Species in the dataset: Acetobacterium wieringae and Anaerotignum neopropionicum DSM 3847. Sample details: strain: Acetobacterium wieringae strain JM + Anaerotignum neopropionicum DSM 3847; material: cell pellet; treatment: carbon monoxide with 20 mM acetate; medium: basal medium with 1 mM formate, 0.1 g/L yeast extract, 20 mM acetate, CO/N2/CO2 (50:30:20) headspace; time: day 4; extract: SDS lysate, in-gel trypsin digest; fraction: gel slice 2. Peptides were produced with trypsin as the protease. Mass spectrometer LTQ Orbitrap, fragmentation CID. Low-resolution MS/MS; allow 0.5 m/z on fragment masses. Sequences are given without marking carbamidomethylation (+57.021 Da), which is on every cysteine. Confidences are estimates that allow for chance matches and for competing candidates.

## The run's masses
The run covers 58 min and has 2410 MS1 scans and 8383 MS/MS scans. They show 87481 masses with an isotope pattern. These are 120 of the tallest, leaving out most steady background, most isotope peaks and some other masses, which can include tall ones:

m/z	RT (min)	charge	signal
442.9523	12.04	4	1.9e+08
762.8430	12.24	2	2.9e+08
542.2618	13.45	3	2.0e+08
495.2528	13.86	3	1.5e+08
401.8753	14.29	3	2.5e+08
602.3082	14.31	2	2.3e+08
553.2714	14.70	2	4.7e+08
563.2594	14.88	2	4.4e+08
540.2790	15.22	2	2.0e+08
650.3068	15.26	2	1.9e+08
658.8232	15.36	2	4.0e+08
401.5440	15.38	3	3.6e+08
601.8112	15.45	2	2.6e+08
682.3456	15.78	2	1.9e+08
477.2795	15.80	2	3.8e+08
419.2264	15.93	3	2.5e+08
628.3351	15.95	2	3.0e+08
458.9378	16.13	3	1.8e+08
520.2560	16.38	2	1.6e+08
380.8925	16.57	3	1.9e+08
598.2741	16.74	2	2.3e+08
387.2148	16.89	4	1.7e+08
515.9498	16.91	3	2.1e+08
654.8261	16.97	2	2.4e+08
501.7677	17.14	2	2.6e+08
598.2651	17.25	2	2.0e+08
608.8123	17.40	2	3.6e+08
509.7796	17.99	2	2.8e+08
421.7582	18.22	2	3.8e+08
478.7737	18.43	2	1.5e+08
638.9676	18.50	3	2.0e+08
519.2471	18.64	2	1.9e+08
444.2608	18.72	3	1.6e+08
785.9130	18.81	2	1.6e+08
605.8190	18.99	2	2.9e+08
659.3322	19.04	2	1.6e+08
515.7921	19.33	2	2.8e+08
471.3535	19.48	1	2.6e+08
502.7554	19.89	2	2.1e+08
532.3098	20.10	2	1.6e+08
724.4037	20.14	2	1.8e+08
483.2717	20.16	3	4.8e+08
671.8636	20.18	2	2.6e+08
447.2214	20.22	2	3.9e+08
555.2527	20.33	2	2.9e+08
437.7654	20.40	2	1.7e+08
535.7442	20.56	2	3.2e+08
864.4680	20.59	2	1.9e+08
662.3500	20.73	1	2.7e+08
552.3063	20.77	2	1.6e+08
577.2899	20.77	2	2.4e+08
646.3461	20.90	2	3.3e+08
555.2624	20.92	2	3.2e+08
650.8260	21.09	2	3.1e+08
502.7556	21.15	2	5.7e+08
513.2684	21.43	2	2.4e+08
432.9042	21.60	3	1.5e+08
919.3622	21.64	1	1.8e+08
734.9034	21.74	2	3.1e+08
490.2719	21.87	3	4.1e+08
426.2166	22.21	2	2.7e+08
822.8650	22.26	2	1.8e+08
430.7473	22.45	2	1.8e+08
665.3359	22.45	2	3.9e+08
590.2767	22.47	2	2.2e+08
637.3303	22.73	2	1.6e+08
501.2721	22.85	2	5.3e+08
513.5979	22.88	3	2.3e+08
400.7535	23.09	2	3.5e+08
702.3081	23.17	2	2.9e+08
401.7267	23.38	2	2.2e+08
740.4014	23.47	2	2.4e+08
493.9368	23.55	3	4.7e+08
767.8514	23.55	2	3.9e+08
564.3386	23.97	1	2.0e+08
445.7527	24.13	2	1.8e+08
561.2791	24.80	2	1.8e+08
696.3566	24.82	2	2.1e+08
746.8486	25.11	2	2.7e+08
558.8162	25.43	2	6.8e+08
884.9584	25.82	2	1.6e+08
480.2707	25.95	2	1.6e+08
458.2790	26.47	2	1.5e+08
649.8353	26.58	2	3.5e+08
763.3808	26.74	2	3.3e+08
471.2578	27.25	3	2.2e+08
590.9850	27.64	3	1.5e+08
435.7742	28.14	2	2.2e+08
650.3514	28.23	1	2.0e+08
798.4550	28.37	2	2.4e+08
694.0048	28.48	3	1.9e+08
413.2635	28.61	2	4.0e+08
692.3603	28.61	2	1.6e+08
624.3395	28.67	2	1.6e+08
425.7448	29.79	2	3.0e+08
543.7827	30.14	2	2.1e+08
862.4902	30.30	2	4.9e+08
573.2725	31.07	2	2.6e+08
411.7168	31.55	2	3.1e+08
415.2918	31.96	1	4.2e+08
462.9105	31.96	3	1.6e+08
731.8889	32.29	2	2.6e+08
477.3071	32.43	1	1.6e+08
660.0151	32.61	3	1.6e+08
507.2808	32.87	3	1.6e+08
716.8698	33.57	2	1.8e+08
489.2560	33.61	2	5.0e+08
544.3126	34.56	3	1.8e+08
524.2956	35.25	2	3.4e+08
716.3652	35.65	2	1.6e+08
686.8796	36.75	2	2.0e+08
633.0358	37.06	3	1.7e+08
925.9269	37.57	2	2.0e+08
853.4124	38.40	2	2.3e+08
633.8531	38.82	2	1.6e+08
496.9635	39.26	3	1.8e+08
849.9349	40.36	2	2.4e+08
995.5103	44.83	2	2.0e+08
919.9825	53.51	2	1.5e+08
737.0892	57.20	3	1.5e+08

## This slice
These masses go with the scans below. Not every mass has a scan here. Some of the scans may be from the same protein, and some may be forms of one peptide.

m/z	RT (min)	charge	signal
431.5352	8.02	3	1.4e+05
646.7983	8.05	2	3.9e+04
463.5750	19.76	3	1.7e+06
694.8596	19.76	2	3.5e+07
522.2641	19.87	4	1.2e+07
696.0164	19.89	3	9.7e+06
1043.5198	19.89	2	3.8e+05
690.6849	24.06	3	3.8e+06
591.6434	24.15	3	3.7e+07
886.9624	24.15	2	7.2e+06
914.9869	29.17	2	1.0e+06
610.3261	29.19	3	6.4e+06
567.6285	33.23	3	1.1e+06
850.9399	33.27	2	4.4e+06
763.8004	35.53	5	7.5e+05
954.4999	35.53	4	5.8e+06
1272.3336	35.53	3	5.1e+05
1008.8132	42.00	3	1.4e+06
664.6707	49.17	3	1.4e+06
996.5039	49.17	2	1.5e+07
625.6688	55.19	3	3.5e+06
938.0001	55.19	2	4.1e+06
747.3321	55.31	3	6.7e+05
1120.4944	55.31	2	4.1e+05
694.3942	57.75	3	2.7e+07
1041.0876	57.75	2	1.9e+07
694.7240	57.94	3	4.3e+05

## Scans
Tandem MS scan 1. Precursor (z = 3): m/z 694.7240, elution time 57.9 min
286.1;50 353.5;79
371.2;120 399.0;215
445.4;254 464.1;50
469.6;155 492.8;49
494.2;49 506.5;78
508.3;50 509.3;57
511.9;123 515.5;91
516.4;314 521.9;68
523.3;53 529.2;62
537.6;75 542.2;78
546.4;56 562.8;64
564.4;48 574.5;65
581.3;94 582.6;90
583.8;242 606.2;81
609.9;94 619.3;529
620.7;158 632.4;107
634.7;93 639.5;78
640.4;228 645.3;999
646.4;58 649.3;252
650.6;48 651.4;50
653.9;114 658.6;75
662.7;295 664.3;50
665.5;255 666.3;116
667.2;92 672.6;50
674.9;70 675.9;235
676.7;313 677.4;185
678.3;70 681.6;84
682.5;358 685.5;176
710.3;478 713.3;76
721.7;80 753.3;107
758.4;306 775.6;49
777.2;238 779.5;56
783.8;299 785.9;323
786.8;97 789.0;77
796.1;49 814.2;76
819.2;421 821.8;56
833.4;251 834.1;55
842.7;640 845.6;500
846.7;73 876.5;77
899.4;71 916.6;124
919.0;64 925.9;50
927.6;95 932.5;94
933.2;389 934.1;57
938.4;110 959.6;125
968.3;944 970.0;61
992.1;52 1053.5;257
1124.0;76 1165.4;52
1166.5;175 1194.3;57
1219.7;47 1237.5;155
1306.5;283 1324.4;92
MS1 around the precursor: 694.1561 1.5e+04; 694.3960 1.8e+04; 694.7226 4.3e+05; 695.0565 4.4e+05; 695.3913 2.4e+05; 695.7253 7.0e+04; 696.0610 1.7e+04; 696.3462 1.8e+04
Shortlist:
#1 IN(deam)GIIGAINADIASIEANIAK (0.95)
Protein: Peptidoglycan DD-metalloendopeptidase family protein (FXB42_08485, A0A5D0WNI5)
Annotated peaks:
* 286.1 = b3
* 445.4 = y4
* 515.5 = y10²⁺
* 516.4 = y5
* 583.8 = b12²⁺
* 619.3 = b13²⁺
* 640.4 = b7
* 645.3 = y6
* 646.4 = y6 M+1
* 653.9 = b14-H2O²⁺
* 665.5 = y13²⁺
* 753.3 = b8
* 758.4 = y7
* 777.2 = y16-H2O²⁺
* 783.8 = b16²⁺
* 785.9 = y16²⁺
* 819.2 = b17²⁺
* 842.7 = y17²⁺
* 845.6 = y8
* 846.7 = y8 M+1
* 876.5 = b18²⁺
* 916.6 = y9
* 927.6 = y19²⁺
* 933.2 = b19²⁺
* 938.4 = b10
* 959.6 = b20-H2O²⁺
* 968.3 = b20²⁺
* 1053.5 = b11
* 1166.5 = b12
* 1219.7 = b13-H2O

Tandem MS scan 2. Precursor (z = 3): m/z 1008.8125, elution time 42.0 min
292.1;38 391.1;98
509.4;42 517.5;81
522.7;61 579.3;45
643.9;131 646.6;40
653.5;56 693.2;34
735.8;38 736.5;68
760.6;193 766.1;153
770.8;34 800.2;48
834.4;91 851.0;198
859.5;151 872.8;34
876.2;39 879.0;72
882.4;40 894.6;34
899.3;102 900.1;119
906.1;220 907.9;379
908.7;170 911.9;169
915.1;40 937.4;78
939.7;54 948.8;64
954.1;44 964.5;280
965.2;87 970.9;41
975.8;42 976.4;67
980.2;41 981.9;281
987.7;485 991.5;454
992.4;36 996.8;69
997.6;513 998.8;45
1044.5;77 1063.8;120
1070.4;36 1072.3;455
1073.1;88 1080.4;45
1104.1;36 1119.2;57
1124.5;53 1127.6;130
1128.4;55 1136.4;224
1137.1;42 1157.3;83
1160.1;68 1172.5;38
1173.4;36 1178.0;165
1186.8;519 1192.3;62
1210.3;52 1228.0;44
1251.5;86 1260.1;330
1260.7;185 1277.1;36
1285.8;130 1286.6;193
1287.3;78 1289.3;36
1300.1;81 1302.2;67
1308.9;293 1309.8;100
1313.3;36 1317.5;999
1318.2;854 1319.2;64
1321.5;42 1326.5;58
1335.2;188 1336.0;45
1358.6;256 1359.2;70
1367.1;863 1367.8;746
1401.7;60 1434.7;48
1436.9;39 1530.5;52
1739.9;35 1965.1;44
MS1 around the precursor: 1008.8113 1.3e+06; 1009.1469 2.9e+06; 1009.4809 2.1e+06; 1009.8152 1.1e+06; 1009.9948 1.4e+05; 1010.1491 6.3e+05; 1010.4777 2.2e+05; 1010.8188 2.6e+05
Shortlist:
#1 YQVDM(ox)TQNTINGIEDEIGKVNEEVNR (0.99)
Protein: Peptidoglycan DD-metalloendopeptidase family protein (FXB42_08485, A0A5D0WNI5)
Annotated peaks:
* 391.1 = b3
* 517.5 = y4
* 646.6 = y5
* 653.5 = b5
* 736.5 = b6-H2O
* 760.6 = y6
* 766.1 = y13²⁺
* 851.0 = y15²⁺
* 859.5 = y7
* 882.4 = b7
* 899.3 = y16-H2O²⁺
* 906.1 = y24-H2O³⁺
* 907.9 = y16²⁺
* 964.5 = y17²⁺
* 987.7 = y8
* 1072.3 = y19²⁺
* 1136.4 = y20²⁺
* 1178.0 = y21-H2O²⁺
* 1186.8 = y21²⁺
* 1251.5 = y22-H2O²⁺
* 1260.1 = y22²⁺
* 1286.6 = y11
* 1308.9 = y23-H2O²⁺
* 1317.5 = y23²⁺
* 1358.6 = y24-H2O²⁺
* 1367.1 = y24²⁺
* 1401.7 = y12

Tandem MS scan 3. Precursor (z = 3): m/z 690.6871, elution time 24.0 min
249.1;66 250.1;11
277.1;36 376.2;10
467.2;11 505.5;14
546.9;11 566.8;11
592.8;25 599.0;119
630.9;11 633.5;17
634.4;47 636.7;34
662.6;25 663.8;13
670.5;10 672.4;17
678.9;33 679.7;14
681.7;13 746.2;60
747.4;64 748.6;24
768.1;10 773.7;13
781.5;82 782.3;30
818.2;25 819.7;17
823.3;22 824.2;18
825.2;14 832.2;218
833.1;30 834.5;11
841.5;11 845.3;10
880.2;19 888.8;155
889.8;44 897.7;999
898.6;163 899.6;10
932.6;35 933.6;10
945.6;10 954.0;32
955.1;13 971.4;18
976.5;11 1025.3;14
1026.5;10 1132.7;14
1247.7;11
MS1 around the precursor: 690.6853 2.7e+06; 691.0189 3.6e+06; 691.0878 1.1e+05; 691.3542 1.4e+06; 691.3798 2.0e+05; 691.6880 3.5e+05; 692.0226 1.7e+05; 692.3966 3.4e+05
Shortlist:
#1 YIMTADKDSLNALEETKK (0.99)
Protein: Peptidoglycan DD-metalloendopeptidase family protein (FXB42_08485, A0A5D0WNI5)
Annotated peaks:
* 249.1 = a2
* 277.1 = b2
* 599.0 = y16³⁺
* 634.4 = y5
* 662.6 = b12²⁺
* 746.2 = y13²⁺
* 747.4 = y6
* 781.5 = y14²⁺
* 823.3 = b7
* 832.2 = y15²⁺
* 888.8 = y16-H2O²⁺ or y16-NH3²⁺
* 897.7 = y16²⁺
* 932.6 = y8
* 933.6 = y8 M+1

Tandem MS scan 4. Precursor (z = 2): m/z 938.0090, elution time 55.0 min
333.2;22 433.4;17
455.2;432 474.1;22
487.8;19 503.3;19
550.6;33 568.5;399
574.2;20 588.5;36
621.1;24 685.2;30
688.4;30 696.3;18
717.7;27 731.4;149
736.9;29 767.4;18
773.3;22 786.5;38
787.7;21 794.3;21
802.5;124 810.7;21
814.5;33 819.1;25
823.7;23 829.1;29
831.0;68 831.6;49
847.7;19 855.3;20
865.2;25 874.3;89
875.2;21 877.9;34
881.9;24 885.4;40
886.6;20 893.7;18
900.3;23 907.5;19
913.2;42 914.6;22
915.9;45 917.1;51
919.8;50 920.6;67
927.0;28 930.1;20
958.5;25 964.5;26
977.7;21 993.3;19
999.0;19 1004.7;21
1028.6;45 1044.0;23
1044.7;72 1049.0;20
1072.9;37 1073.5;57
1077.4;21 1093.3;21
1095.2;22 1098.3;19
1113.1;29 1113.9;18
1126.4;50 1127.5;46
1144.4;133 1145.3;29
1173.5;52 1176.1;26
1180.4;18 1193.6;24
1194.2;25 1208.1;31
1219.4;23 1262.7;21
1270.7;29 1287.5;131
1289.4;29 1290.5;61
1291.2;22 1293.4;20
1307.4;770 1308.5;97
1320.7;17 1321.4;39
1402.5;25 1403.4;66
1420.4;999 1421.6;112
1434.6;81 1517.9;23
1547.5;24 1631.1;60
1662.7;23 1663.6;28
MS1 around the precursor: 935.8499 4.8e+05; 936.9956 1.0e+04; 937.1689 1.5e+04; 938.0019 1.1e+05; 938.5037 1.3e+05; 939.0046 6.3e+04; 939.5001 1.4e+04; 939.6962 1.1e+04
Shortlist:
#1 IVDLFNEIEAYIPNPK (0.90)
Protein: Elongation factor Tu (tuf, A0A136WDQ3, Anaerotignum neopropionicum)
Annotated peaks:
* 455.2 = y4
* 568.5 = y5
* 588.5 = b5
* 685.2 = b6-NH3
* 731.4 = y6
* 802.5 = y7
* 1073.5 = b9
* 1126.4 = b10-H2O
* 1144.4 = b10
* 1145.3 = b10 M+1
* 1173.5 = y10
* 1287.5 = y11
* 1290.5 = b11-NH3
* 1307.4 = b11
* 1308.5 = b11 M+1
* 1420.4 = b12
* 1434.6 = y12
* 1517.9 = b13
* 1662.7 = y14
* 1663.6 = y14 M+1

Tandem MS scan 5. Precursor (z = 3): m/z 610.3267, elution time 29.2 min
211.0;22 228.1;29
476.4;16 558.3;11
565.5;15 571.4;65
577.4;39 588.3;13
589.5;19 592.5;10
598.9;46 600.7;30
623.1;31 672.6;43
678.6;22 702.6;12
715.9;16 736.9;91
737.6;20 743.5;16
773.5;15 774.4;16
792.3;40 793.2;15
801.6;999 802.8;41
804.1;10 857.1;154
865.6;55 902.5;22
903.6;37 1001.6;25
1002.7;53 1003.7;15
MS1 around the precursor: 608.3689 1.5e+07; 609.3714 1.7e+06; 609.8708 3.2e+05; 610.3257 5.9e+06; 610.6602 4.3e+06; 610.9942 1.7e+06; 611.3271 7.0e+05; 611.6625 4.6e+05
Shortlist:
#1 VQEEVEIVGLAEETRK (0.99)
Protein: Elongation factor Tu (tuf, A0A136WDQ3, Anaerotignum neopropionicum)
Annotated peaks:
* 228.1 = b2
* 623.1 = y11²⁺
* 672.6 = y12²⁺
* 736.9 = y13²⁺
* 801.6 = y14²⁺
* 865.6 = y15²⁺
* 903.6 = y8
* 1002.7 = y9
* 1003.7 = y9 M+1

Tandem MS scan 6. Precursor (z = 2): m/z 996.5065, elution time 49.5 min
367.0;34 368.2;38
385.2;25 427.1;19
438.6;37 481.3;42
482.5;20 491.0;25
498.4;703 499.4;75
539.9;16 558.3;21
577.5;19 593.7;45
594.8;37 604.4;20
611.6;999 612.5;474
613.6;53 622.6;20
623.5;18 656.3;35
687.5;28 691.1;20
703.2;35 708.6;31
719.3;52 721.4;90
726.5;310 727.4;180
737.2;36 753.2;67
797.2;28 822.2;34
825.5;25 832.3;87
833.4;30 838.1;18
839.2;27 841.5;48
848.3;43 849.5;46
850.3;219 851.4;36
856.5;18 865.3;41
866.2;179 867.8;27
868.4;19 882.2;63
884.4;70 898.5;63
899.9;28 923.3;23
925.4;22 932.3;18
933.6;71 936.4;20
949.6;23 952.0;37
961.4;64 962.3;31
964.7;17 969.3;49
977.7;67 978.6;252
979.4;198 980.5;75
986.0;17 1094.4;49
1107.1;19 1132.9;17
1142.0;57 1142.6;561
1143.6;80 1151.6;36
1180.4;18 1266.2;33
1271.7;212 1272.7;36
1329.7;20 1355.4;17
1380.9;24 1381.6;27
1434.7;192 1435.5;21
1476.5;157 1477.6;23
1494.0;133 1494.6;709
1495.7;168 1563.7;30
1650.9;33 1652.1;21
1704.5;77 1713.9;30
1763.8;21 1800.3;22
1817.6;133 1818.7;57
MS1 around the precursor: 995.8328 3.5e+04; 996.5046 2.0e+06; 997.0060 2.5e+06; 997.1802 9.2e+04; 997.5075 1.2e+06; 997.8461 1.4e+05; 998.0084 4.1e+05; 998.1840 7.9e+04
Shortlist:
#1 DLLSEYEFPGDDIPIIR (0.99)
Protein: Elongation factor Tu (tuf, A0A136WDQ3, Anaerotignum neopropionicum)
Annotated peaks:
* 481.3 = y4-NH3
* 498.4 = y4
* 499.4 = y4 M+1
* 558.3 = b5
* 611.6 = y5
* 612.5 = y5 M+1
* 703.2 = b6-H2O
* 721.4 = b6
* 726.5 = y6
* 727.4 = y6 M+1
* 832.3 = b7-H2O
* 833.4 = b7-H2O M+1
* 841.5 = y7
* 850.3 = b7
* 851.4 = b7 M+1
* 898.5 = y8
* 978.6 = y9-NH3
* 1094.4 = b9
* 1142.6 = y10
* 1143.6 = y10 M+1
* 1151.6 = b10
* 1271.7 = y11
* 1272.7 = y11 M+1
* 1381.6 = b12
* 1434.7 = y12
* 1435.5 = y12 M+1
* 1476.5 = b13-H2O
* 1477.6 = b13-H2O M+1
* 1494.6 = b13
* 1495.7 = b13 M+1
* 1650.9 = y14
* 1652.1 = y14 M+1
* 1763.8 = y15
* 1817.6 = b16
* 1818.7 = b16 M+1

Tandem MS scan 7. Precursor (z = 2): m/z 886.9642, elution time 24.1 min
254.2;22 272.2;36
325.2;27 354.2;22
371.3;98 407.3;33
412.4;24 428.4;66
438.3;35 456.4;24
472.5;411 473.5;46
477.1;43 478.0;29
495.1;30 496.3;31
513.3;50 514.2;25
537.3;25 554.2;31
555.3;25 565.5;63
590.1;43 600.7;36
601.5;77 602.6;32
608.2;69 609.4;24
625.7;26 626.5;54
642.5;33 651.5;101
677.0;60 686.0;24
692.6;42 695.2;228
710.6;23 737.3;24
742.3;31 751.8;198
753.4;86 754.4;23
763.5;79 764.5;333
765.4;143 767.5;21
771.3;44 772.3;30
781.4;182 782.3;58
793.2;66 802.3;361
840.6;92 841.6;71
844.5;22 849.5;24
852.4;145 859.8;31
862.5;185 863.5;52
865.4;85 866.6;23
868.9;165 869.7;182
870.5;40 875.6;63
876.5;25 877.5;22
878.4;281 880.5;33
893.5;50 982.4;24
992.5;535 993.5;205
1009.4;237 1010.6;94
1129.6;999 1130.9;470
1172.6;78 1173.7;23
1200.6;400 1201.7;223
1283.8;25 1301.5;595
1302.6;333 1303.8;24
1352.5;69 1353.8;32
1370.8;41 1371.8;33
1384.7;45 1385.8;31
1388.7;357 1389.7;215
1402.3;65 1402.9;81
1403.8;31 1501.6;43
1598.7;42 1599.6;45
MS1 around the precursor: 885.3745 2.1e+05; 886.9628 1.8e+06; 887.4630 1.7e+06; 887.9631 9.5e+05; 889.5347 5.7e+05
Shortlist:
#1 GITISTAHVEYETPVR (0.99)
Protein: Elongation factor Tu (tuf, A0A136WDQ3, Anaerotignum neopropionicum)
Annotated peaks:
* 254.2 = b3-H2O
* 272.2 = b3
* 354.2 = y3-NH3
* 371.3 = y3
* 472.5 = y4 or b5
* 626.5 = b7-H2O
* 651.5 = y11²⁺ or b12²⁺
* 695.2 = y12²⁺
* 751.8 = y13²⁺
* 753.4 = a8
* 763.5 = b8-H2O
* 764.5 = y6
* 765.4 = y6 M+1
* 781.4 = b8
* 782.3 = b8 M+1
* 802.3 = y14²⁺
* 852.4 = a9
* 862.5 = b9-H2O
* 863.5 = b9-H2O M+1
* 880.5 = b9
* 893.5 = y7
* 992.5 = y8
* 993.5 = y8 M+1
* 1009.4 = b10
* 1010.6 = b10 M+1
* 1129.6 = y9
* 1172.6 = b11
* 1173.7 = b11 M+1
* 1200.6 = y10
* 1201.7 = y10 M+1
* 1301.5 = y11 or b12
* 1370.8 = y12-H2O
* 1384.7 = b13-H2O
* 1385.8 = b13-H2O M+1
* 1388.7 = y12
* 1389.7 = y12 M+1
* 1402.9 = b13
* 1403.8 = b13 M+1
* 1598.7 = b15
* 1599.6 = b15 M+1

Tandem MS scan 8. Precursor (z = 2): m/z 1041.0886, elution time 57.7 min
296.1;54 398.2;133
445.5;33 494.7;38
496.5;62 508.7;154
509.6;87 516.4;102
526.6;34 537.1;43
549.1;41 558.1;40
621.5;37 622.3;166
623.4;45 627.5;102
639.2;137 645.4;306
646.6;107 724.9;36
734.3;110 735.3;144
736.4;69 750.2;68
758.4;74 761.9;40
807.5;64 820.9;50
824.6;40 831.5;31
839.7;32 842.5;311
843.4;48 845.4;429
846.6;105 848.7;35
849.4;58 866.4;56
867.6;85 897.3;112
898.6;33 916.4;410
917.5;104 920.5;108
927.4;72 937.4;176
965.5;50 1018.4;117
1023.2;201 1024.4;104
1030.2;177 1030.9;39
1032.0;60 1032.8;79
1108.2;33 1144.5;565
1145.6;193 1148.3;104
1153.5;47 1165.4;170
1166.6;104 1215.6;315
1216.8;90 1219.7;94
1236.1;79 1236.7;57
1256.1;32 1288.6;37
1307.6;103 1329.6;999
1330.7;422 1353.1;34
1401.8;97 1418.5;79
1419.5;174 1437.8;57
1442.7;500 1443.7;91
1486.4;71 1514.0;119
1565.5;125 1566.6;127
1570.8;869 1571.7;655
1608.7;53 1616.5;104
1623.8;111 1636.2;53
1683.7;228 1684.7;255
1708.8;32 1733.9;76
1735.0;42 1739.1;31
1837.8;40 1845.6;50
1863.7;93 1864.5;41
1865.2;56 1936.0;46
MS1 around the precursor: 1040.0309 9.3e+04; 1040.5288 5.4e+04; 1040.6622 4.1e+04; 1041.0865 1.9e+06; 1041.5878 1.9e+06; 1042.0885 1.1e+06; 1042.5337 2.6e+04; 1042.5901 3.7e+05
Relative to scan 1, this peptide measures about 0.99 Da lighter. The peaks in common include scan 1's y5, y6, y7, y8, y9, y17²⁺ and y19²⁺.
Shortlist:
#1 INGIIGAINADIASIEANIAK (0.99)
Protein: Peptidoglycan DD-metalloendopeptidase family protein (FXB42_08485, A0A5D0WNI5)
Annotated peaks:
* 398.2 = b4
* 516.4 = y5
* 622.3 = b7-NH3
* 623.4 = b7-NH3 M+1
* 639.2 = b7
* 645.4 = y6
* 734.3 = b8-H2O
* 735.3 = b8-NH3
* 736.4 = b8-NH3 M+1
* 758.4 = y7
* 842.5 = y17²⁺
* 845.4 = y8
* 849.4 = b9-NH3
* 866.4 = b9
* 916.4 = y9
* 917.5 = y9 M+1
* 920.5 = b10-NH3
* 927.4 = y19²⁺
* 937.4 = b10
* 1032.0 = p-H2O²⁺
* 1144.5 = y11
* 1145.6 = y11 M+1
* 1215.6 = y12
* 1219.7 = b13-NH3
* 1236.7 = b13
* 1329.6 = y13
* 1330.7 = y13 M+1
* 1442.7 = y14
* 1443.7 = y14 M+1
* 1570.8 = y16
* 1571.7 = y16 M+1
* 1608.7 = a17
* 1683.7 = y17
* 1684.7 = y17 M+1
* 1733.9 = b18-NH3
* 1735.0 = b18-NH3 M+1

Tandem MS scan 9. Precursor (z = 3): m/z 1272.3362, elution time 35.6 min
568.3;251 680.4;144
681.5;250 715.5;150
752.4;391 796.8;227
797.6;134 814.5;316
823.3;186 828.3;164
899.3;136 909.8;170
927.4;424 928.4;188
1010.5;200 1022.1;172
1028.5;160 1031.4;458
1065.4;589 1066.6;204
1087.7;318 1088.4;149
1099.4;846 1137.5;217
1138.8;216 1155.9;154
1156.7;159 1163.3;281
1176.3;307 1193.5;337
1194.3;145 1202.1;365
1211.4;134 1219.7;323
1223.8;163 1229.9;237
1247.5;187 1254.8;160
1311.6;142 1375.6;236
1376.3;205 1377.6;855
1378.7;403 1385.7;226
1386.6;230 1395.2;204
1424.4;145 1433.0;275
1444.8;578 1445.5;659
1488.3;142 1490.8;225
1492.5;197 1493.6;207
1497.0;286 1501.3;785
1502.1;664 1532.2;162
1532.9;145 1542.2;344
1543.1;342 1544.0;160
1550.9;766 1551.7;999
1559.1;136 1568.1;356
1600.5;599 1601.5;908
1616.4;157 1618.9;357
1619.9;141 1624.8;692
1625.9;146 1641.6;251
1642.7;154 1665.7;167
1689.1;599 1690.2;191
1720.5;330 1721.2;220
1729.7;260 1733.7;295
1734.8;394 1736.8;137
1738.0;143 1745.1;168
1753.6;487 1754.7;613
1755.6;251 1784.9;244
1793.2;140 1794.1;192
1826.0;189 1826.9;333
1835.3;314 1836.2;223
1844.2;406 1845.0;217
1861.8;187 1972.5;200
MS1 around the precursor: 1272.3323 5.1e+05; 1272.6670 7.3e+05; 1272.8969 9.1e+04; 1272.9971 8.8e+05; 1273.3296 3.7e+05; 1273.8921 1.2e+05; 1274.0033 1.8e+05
Shortlist:
#1 KTEQEVVLTQQEEVLAQKDQLLAQNQAALEEYK (0.99)
Protein: Peptidoglycan DD-metalloendopeptidase family protein (FXB42_08485, A0A5D0WNI5)
Annotated peaks:
* 568.3 = y4
* 752.4 = y6
* 814.5 = b7
* 823.3 = y7
* 927.4 = b8
* 928.4 = b8 M+1
* 1010.5 = b9-H2O
* 1022.1 = y18-H2O²⁺ or b27³⁺
* 1028.5 = b9
* 1031.4 = y18²⁺
* 1065.4 = y9
* 1066.6 = y9 M+1
* 1087.7 = y19²⁺
* 1099.4 = b19²⁺
* 1137.5 = y20²⁺
* 1156.7 = b10
* 1193.5 = y10
* 1202.1 = y21²⁺
* 1219.7 = b21²⁺
* 1223.8 = b32³⁺ or y32-H2O³⁺
* 1229.9 = y32³⁺
* 1247.5 = y11-NH3
* 1311.6 = b23²⁺
* 1375.6 = b24²⁺
* 1377.6 = y12
* 1378.7 = y12 M+1
* 1433.0 = b25²⁺
* 1444.8 = y25²⁺
* 1490.8 = y13
* 1497.0 = b26²⁺
* 1501.3 = y26²⁺
* 1532.2 = b27²⁺
* 1550.9 = y27²⁺
* 1568.1 = b28²⁺
* 1600.5 = y28²⁺
* 1618.9 = y14
* 1619.9 = y14 M+1
* 1641.6 = b14
* 1642.7 = b14 M+1
* 1689.1 = b30²⁺
* 1733.7 = y15
* 1734.8 = y15 M+1
* 1736.8 = b15-H2O
* 1753.6 = b31²⁺
* 1754.7 = b15
* 1755.6 = b15 M+1
* 1793.2 = y31²⁺
* 1826.0 = b16 or b32-H2O²⁺
* 1835.3 = b32²⁺
* 1844.2 = y32²⁺
* 1861.8 = y16

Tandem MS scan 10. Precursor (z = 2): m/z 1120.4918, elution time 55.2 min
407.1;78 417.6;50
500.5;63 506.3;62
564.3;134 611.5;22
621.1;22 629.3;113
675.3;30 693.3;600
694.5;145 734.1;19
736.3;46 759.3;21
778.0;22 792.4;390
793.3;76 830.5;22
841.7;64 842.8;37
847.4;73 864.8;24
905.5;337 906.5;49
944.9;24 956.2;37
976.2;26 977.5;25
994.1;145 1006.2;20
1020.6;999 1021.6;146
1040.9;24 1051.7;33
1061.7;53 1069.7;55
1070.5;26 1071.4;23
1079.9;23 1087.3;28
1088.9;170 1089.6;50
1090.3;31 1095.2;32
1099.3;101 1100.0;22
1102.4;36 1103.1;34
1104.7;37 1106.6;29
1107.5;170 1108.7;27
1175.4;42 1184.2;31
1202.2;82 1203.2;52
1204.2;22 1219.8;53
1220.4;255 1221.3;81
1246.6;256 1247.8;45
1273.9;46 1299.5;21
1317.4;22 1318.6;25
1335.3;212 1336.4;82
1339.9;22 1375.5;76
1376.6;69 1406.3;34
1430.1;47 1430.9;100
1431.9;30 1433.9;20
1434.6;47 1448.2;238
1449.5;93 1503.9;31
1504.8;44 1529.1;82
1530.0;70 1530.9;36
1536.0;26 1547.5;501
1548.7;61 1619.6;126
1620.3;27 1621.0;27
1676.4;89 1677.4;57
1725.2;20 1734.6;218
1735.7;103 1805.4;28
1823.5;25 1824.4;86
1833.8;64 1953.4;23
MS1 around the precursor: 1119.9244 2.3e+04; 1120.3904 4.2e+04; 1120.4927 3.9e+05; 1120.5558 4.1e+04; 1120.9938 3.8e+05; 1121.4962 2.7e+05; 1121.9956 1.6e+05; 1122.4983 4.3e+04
Shortlist:
#1 CDMVDDEELLDLVEM(ox)EIR (0.99)
Protein: Elongation factor Tu (tuf, A0A136WDQ3, Anaerotignum neopropionicum)
Annotated peaks:
* 407.1 = b3
* 564.3 = y4
* 621.1 = b5
* 675.3 = y5-H2O
* 693.3 = y5
* 694.5 = y5 M+1
* 736.3 = b6
* 792.4 = y6
* 793.3 = y6 M+1
* 905.5 = y7
* 906.5 = y7 M+1
* 976.2 = b8-H2O
* 994.1 = b8
* 1020.6 = y8
* 1021.6 = y8 M+1
* 1107.5 = b9
* 1108.7 = b9 M+1
* 1202.2 = b10-H2O
* 1203.2 = b10-H2O M+1
* 1220.4 = b10
* 1221.3 = b10 M+1
* 1246.6 = y10
* 1317.4 = b11-H2O
* 1335.3 = b11
* 1336.4 = b11 M+1
* 1375.5 = y11
* 1376.6 = y11 M+1
* 1448.2 = b12
* 1504.8 = y12
* 1547.5 = b13
* 1548.7 = b13 M+1
* 1619.6 = y13
* 1676.4 = b14
* 1677.4 = b14 M+1
* 1734.6 = y14
* 1735.7 = y14 M+1
* 1833.8 = y15

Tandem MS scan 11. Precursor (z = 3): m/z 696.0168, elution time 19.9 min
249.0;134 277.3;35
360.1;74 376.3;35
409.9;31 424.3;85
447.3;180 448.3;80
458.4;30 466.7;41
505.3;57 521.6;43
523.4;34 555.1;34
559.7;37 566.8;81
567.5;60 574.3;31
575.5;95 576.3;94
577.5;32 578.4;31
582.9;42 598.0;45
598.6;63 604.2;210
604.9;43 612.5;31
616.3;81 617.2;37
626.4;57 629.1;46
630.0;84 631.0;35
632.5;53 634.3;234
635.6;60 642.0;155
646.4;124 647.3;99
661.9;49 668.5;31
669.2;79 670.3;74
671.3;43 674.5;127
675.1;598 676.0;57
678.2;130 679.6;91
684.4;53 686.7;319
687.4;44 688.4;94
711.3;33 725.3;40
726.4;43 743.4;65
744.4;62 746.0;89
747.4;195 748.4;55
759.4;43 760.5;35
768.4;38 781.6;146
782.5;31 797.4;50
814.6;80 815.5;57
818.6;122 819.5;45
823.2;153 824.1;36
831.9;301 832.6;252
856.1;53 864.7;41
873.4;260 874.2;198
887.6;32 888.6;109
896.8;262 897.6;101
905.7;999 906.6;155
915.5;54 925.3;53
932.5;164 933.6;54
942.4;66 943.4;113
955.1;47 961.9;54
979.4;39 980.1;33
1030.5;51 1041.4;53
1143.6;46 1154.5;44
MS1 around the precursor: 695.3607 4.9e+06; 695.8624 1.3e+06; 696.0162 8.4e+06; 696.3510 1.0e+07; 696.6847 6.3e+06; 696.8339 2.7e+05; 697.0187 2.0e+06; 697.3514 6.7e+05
Relative to scan 3, this peptide measures about 15.99 Da heavier. Shared peaks include scan 3's b2, y5, y6, y8, y13²⁺, y14²⁺ and y15²⁺. Shifted by that mass, divided by the ion's charge: scan 3's y16²⁺ to 905.7, y16³⁺ to 604.2.
Shortlist:
#1 YIM(ox)TADKDSLNALEETKK (0.99)
Protein: Peptidoglycan DD-metalloendopeptidase family protein (FXB42_08485, A0A5D0WNI5)
Annotated peaks:
* 277.3 = b2
* 376.3 = y3
* 424.3 = b3
* 505.3 = y4
* 523.4 = y9²⁺
* 566.8 = y10²⁺
* 604.2 = y16³⁺
* 616.3 = y5-H2O
* 617.2 = y5-H2O M+1
* 634.3 = y5
* 688.4 = y12²⁺
* 711.3 = b6
* 746.0 = y13²⁺
* 747.4 = y6
* 748.4 = y6 M+1
* 781.6 = y14²⁺
* 818.6 = y7
* 819.5 = y7 M+1
* 831.9 = y15²⁺
* 905.7 = y16²⁺
* 932.5 = y8
* 933.6 = y8 M+1
* 1041.4 = b9
* 1154.5 = b10

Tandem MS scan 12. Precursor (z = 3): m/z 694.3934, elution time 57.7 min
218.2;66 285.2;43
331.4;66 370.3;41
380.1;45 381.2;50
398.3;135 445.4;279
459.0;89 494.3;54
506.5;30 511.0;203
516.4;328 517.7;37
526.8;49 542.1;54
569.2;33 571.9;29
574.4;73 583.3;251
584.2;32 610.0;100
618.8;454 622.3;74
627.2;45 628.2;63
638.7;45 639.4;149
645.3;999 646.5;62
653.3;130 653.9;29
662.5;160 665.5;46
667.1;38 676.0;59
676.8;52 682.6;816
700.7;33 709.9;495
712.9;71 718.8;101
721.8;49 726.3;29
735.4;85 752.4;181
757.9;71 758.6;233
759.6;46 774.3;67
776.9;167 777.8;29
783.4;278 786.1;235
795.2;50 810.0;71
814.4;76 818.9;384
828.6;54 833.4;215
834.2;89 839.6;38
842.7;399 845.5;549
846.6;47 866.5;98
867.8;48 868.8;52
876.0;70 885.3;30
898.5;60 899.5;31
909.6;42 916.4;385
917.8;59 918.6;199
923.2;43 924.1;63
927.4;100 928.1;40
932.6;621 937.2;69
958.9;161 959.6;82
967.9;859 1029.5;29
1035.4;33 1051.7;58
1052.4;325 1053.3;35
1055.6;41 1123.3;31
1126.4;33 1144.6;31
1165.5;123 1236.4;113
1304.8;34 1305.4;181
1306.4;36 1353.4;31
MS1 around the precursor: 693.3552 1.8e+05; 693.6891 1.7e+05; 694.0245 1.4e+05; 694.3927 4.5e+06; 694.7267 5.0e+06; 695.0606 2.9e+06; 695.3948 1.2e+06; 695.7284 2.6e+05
Same neutral mass as scan 8, at another charge and at about the same time. Recurring here: scan 8's y5, y6, y7, y8, y9, y11, y17²⁺ and y19²⁺.
Shortlist:
#1 INGIIGAINADIASIEANIAK (0.99)
Protein: Peptidoglycan DD-metalloendopeptidase family protein (FXB42_08485, A0A5D0WNI5)
Annotated peaks:
* 218.2 = y2
* 285.2 = b3
* 331.4 = y3
* 381.2 = b4-NH3
* 398.3 = b4
* 445.4 = y4
* 459.0 = y9²⁺
* 494.3 = b5-NH3
* 516.4 = y5
* 583.3 = b12²⁺
* 610.0 = b13-H2O²⁺
* 618.8 = b13²⁺
* 622.3 = b7-NH3
* 639.4 = b7
* 645.3 = y6
* 646.5 = y6 M+1
* 653.3 = b14-H2O²⁺
* 662.5 = b14²⁺
* 665.5 = y13²⁺
* 709.9 = b15-H2O²⁺
* 718.8 = b15²⁺
* 721.8 = y14²⁺
* 735.4 = b8-NH3
* 752.4 = b8
* 758.6 = y7
* 759.6 = y7 M+1
* 776.9 = y16-H2O²⁺
* 783.4 = b16²⁺
* 786.1 = y16²⁺
* 818.9 = b17²⁺
* 833.4 = y17-H2O²⁺
* 842.7 = y17²⁺
* 845.5 = y8
* 846.6 = y8 M+1
* 866.5 = b9
* 898.5 = y9-H2O
* 916.4 = y9
* 918.6 = y19-H2O²⁺
* 927.4 = y19²⁺
* 932.6 = b19²⁺
* 958.9 = b20-H2O²⁺
* 967.9 = b20²⁺
* 1029.5 = y10
* 1052.4 = b11
* 1053.3 = b11 M+1
* 1144.6 = y11
* 1165.5 = b12

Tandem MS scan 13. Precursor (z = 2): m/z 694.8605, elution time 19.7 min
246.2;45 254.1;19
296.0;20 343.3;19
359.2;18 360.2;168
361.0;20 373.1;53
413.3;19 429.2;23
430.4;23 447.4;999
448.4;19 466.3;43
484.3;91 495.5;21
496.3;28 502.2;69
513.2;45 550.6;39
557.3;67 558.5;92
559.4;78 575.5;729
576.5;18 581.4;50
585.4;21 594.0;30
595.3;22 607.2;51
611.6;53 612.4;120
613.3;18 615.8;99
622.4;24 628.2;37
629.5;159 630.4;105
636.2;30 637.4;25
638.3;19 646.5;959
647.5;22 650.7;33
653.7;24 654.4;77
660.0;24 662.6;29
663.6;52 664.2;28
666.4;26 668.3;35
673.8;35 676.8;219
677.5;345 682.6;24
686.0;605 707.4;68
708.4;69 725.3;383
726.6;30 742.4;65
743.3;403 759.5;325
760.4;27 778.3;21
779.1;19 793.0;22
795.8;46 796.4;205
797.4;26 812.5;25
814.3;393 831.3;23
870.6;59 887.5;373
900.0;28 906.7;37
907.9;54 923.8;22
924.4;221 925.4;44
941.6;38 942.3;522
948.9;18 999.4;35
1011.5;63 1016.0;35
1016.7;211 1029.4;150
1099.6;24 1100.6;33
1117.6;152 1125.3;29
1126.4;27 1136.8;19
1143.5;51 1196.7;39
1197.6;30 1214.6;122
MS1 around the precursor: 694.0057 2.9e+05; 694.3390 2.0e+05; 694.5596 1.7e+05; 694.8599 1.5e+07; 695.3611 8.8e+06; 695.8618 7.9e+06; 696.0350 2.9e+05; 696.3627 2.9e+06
Shortlist:
#1 ASLTEQLAQSNAR (0.99)
Protein: Peptidoglycan DD-metalloendopeptidase family protein (FXB42_08485, A0A5D0WNI5)
Annotated peaks:
* 246.2 = y2
* 360.2 = y3
* 373.1 = b4
* 429.2 = y4-H2O
* 447.4 = y4
* 448.4 = y4 M+1
* 484.3 = b5-H2O
* 502.2 = b5
* 557.3 = y5-H2O
* 558.5 = y5-NH3
* 575.5 = y5
* 576.5 = y5 M+1
* 612.4 = b6-H2O
* 615.8 = y11²⁺
* 646.5 = y6
* 647.5 = y6 M+1
* 686.0 = p-H2O²⁺
* 725.3 = b7-H2O
* 742.4 = y7-NH3
* 743.3 = b7
* 759.5 = y7
* 760.4 = y7 M+1
* 796.4 = b8-H2O
* 814.3 = b8
* 887.5 = y8
* 924.4 = b9-H2O
* 942.3 = b9
* 1011.5 = b10-H2O
* 1016.7 = y9
* 1029.4 = b10
* 1099.6 = y10-H2O
* 1100.6 = y10-NH3
* 1117.6 = y10
* 1143.5 = b11
* 1196.7 = b12-H2O
* 1214.6 = b12

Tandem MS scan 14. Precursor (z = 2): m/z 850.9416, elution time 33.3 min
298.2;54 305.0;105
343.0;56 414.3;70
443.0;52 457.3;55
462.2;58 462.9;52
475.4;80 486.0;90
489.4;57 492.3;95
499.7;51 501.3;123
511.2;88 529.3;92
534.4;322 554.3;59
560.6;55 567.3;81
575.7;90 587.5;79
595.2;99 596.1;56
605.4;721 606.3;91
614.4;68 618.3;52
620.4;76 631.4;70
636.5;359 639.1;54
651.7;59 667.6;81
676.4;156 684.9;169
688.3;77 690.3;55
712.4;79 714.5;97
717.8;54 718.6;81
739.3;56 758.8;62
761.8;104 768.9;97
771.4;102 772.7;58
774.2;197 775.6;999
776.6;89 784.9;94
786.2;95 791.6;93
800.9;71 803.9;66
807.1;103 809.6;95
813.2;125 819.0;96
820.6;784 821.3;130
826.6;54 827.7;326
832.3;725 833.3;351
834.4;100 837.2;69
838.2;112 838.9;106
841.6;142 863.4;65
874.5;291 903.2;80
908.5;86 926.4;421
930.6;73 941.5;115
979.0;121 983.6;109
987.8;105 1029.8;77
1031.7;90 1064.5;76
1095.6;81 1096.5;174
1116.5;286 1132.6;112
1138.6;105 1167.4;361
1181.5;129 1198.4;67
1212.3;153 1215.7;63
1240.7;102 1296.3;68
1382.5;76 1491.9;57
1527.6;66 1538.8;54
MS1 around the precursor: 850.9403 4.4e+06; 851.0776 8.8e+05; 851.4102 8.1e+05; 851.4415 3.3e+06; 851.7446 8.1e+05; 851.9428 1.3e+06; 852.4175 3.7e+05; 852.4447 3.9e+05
Shortlist:
#1 VQEEVEIVGLAEETR (0.99)
Protein: Elongation factor Tu (tuf, A0A136WDQ3, Anaerotignum neopropionicum)
Annotated peaks:
* 534.4 = y4
* 567.3 = b5-H2O
* 587.5 = y5-H2O
* 605.4 = y5
* 606.3 = y5 M+1
* 714.5 = b6
* 718.6 = y6
* 775.6 = y7
* 776.6 = y7 M+1
* 809.6 = b7-H2O
* 827.7 = b7
* 874.5 = y8
* 908.5 = b8-H2O
* 926.4 = b8
* 983.6 = b9
* 987.8 = y9
* 1096.5 = b10
* 1116.5 = y10
* 1167.4 = b11
* 1215.7 = y11

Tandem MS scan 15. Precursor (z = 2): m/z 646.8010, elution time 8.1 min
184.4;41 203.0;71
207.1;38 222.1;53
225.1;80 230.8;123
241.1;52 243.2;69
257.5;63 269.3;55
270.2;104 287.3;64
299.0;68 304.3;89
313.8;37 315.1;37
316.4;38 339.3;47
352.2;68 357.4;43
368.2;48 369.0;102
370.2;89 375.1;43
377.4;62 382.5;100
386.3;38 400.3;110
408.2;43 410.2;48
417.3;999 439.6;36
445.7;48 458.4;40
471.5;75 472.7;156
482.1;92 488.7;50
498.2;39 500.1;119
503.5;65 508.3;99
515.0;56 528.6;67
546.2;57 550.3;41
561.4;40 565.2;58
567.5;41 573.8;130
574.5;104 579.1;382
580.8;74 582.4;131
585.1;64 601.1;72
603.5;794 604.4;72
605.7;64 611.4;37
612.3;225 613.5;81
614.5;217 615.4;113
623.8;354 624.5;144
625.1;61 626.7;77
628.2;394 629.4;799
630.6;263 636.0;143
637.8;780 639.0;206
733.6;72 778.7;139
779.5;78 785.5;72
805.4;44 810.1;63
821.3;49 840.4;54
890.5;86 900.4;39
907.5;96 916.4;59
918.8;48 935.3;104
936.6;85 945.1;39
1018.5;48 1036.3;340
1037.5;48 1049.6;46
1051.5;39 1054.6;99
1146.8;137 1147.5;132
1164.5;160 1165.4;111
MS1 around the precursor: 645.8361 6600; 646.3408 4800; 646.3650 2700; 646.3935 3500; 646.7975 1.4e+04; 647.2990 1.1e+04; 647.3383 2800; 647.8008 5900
Shortlist:
#1 KQEQEAAMSDR (0.98)
Protein: Peptidoglycan DD-metalloendopeptidase family protein (FXB42_08485, A0A5D0WNI5)
Annotated peaks:
* 368.2 = b3-H2O
* 369.0 = b3-NH3
* 508.3 = y4
* 579.1 = y5
* 625.1 = b5-H2O
* 637.8 = p-H2O²⁺
* 785.5 = b7
* 907.5 = y8
* 916.4 = b8
* 1036.3 = y9
* 1037.5 = y9 M+1
* 1164.5 = y10
* 1165.4 = y10 M+1

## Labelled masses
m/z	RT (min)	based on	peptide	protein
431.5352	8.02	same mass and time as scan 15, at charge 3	KQEQEAAMSDR	Peptidoglycan DD-metalloendopeptidase family protein (A0A5D0WNI5)
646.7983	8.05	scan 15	KQEQEAAMSDR	Peptidoglycan DD-metalloendopeptidase family protein (A0A5D0WNI5)
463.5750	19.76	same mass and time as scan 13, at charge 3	ASLTEQLAQSNAR	Peptidoglycan DD-metalloendopeptidase family protein (A0A5D0WNI5)
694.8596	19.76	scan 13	ASLTEQLAQSNAR	Peptidoglycan DD-metalloendopeptidase family protein (A0A5D0WNI5)
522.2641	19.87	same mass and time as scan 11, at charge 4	YIM(ox)TADKDSLNALEETKK	Peptidoglycan DD-metalloendopeptidase family protein (A0A5D0WNI5)
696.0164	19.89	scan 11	YIM(ox)TADKDSLNALEETKK	Peptidoglycan DD-metalloendopeptidase family protein (A0A5D0WNI5)
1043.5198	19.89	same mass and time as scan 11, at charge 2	YIM(ox)TADKDSLNALEETKK	Peptidoglycan DD-metalloendopeptidase family protein (A0A5D0WNI5)
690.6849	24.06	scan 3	YIMTADKDSLNALEETKK	Peptidoglycan DD-metalloendopeptidase family protein (A0A5D0WNI5)
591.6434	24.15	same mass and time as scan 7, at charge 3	GITISTAHVEYETPVR	tuf
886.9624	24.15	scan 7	GITISTAHVEYETPVR	tuf
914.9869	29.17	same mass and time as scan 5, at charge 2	VQEEVEIVGLAEETRK	tuf
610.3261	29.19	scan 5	VQEEVEIVGLAEETRK	tuf
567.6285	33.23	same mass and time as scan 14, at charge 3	VQEEVEIVGLAEETR	tuf
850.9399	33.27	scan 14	VQEEVEIVGLAEETR	tuf
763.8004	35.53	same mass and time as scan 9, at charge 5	KTEQEVVLTQQEEVLAQKDQLLAQNQAALEEYK	Peptidoglycan DD-metalloendopeptidase family protein (A0A5D0WNI5)
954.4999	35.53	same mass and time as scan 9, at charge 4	KTEQEVVLTQQEEVLAQKDQLLAQNQAALEEYK	Peptidoglycan DD-metalloendopeptidase family protein (A0A5D0WNI5)
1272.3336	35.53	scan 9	KTEQEVVLTQQEEVLAQKDQLLAQNQAALEEYK	Peptidoglycan DD-metalloendopeptidase family protein (A0A5D0WNI5)
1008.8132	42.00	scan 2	YQVDM(ox)TQNTINGIEDEIGKVNEEVNR	Peptidoglycan DD-metalloendopeptidase family protein (A0A5D0WNI5)
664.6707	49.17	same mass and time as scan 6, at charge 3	DLLSEYEFPGDDIPIIR	tuf
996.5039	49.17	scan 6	DLLSEYEFPGDDIPIIR	tuf
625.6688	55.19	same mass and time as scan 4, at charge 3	IVDLFNEIEAYIPNPK	tuf
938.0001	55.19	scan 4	IVDLFNEIEAYIPNPK	tuf
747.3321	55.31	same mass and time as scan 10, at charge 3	CDMVDDEELLDLVEM(ox)EIR	tuf
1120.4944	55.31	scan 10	CDMVDDEELLDLVEM(ox)EIR	tuf
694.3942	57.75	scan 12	INGIIGAINADIASIEANIAK	Peptidoglycan DD-metalloendopeptidase family protein (A0A5D0WNI5)
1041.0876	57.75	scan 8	INGIIGAINADIASIEANIAK	Peptidoglycan DD-metalloendopeptidase family protein (A0A5D0WNI5)
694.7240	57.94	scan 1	IN(deam)GIIGAINADIASIEANIAK	Peptidoglycan DD-metalloendopeptidase family protein (A0A5D0WNI5)

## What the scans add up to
- Scans 1, 2, 3, 8, 9, 11, 12, 13 and 15: 6 peptides of Peptidoglycan DD-metalloendopeptidase family protein (FXB42_08485, A0A5D0WNI5). These scans cover residues 27-39, 45-91, 103-113, 147-164 and 184-216 of its 409 residues.
- Scans 4, 5, 6, 7, 10 and 14: 6 peptides of Elongation factor Tu (tuf, A0A136WDQ3, Anaerotignum neopropionicum). These scans cover residues 61-76, 139-173, 191-206 and 241-256 of its 397 residues.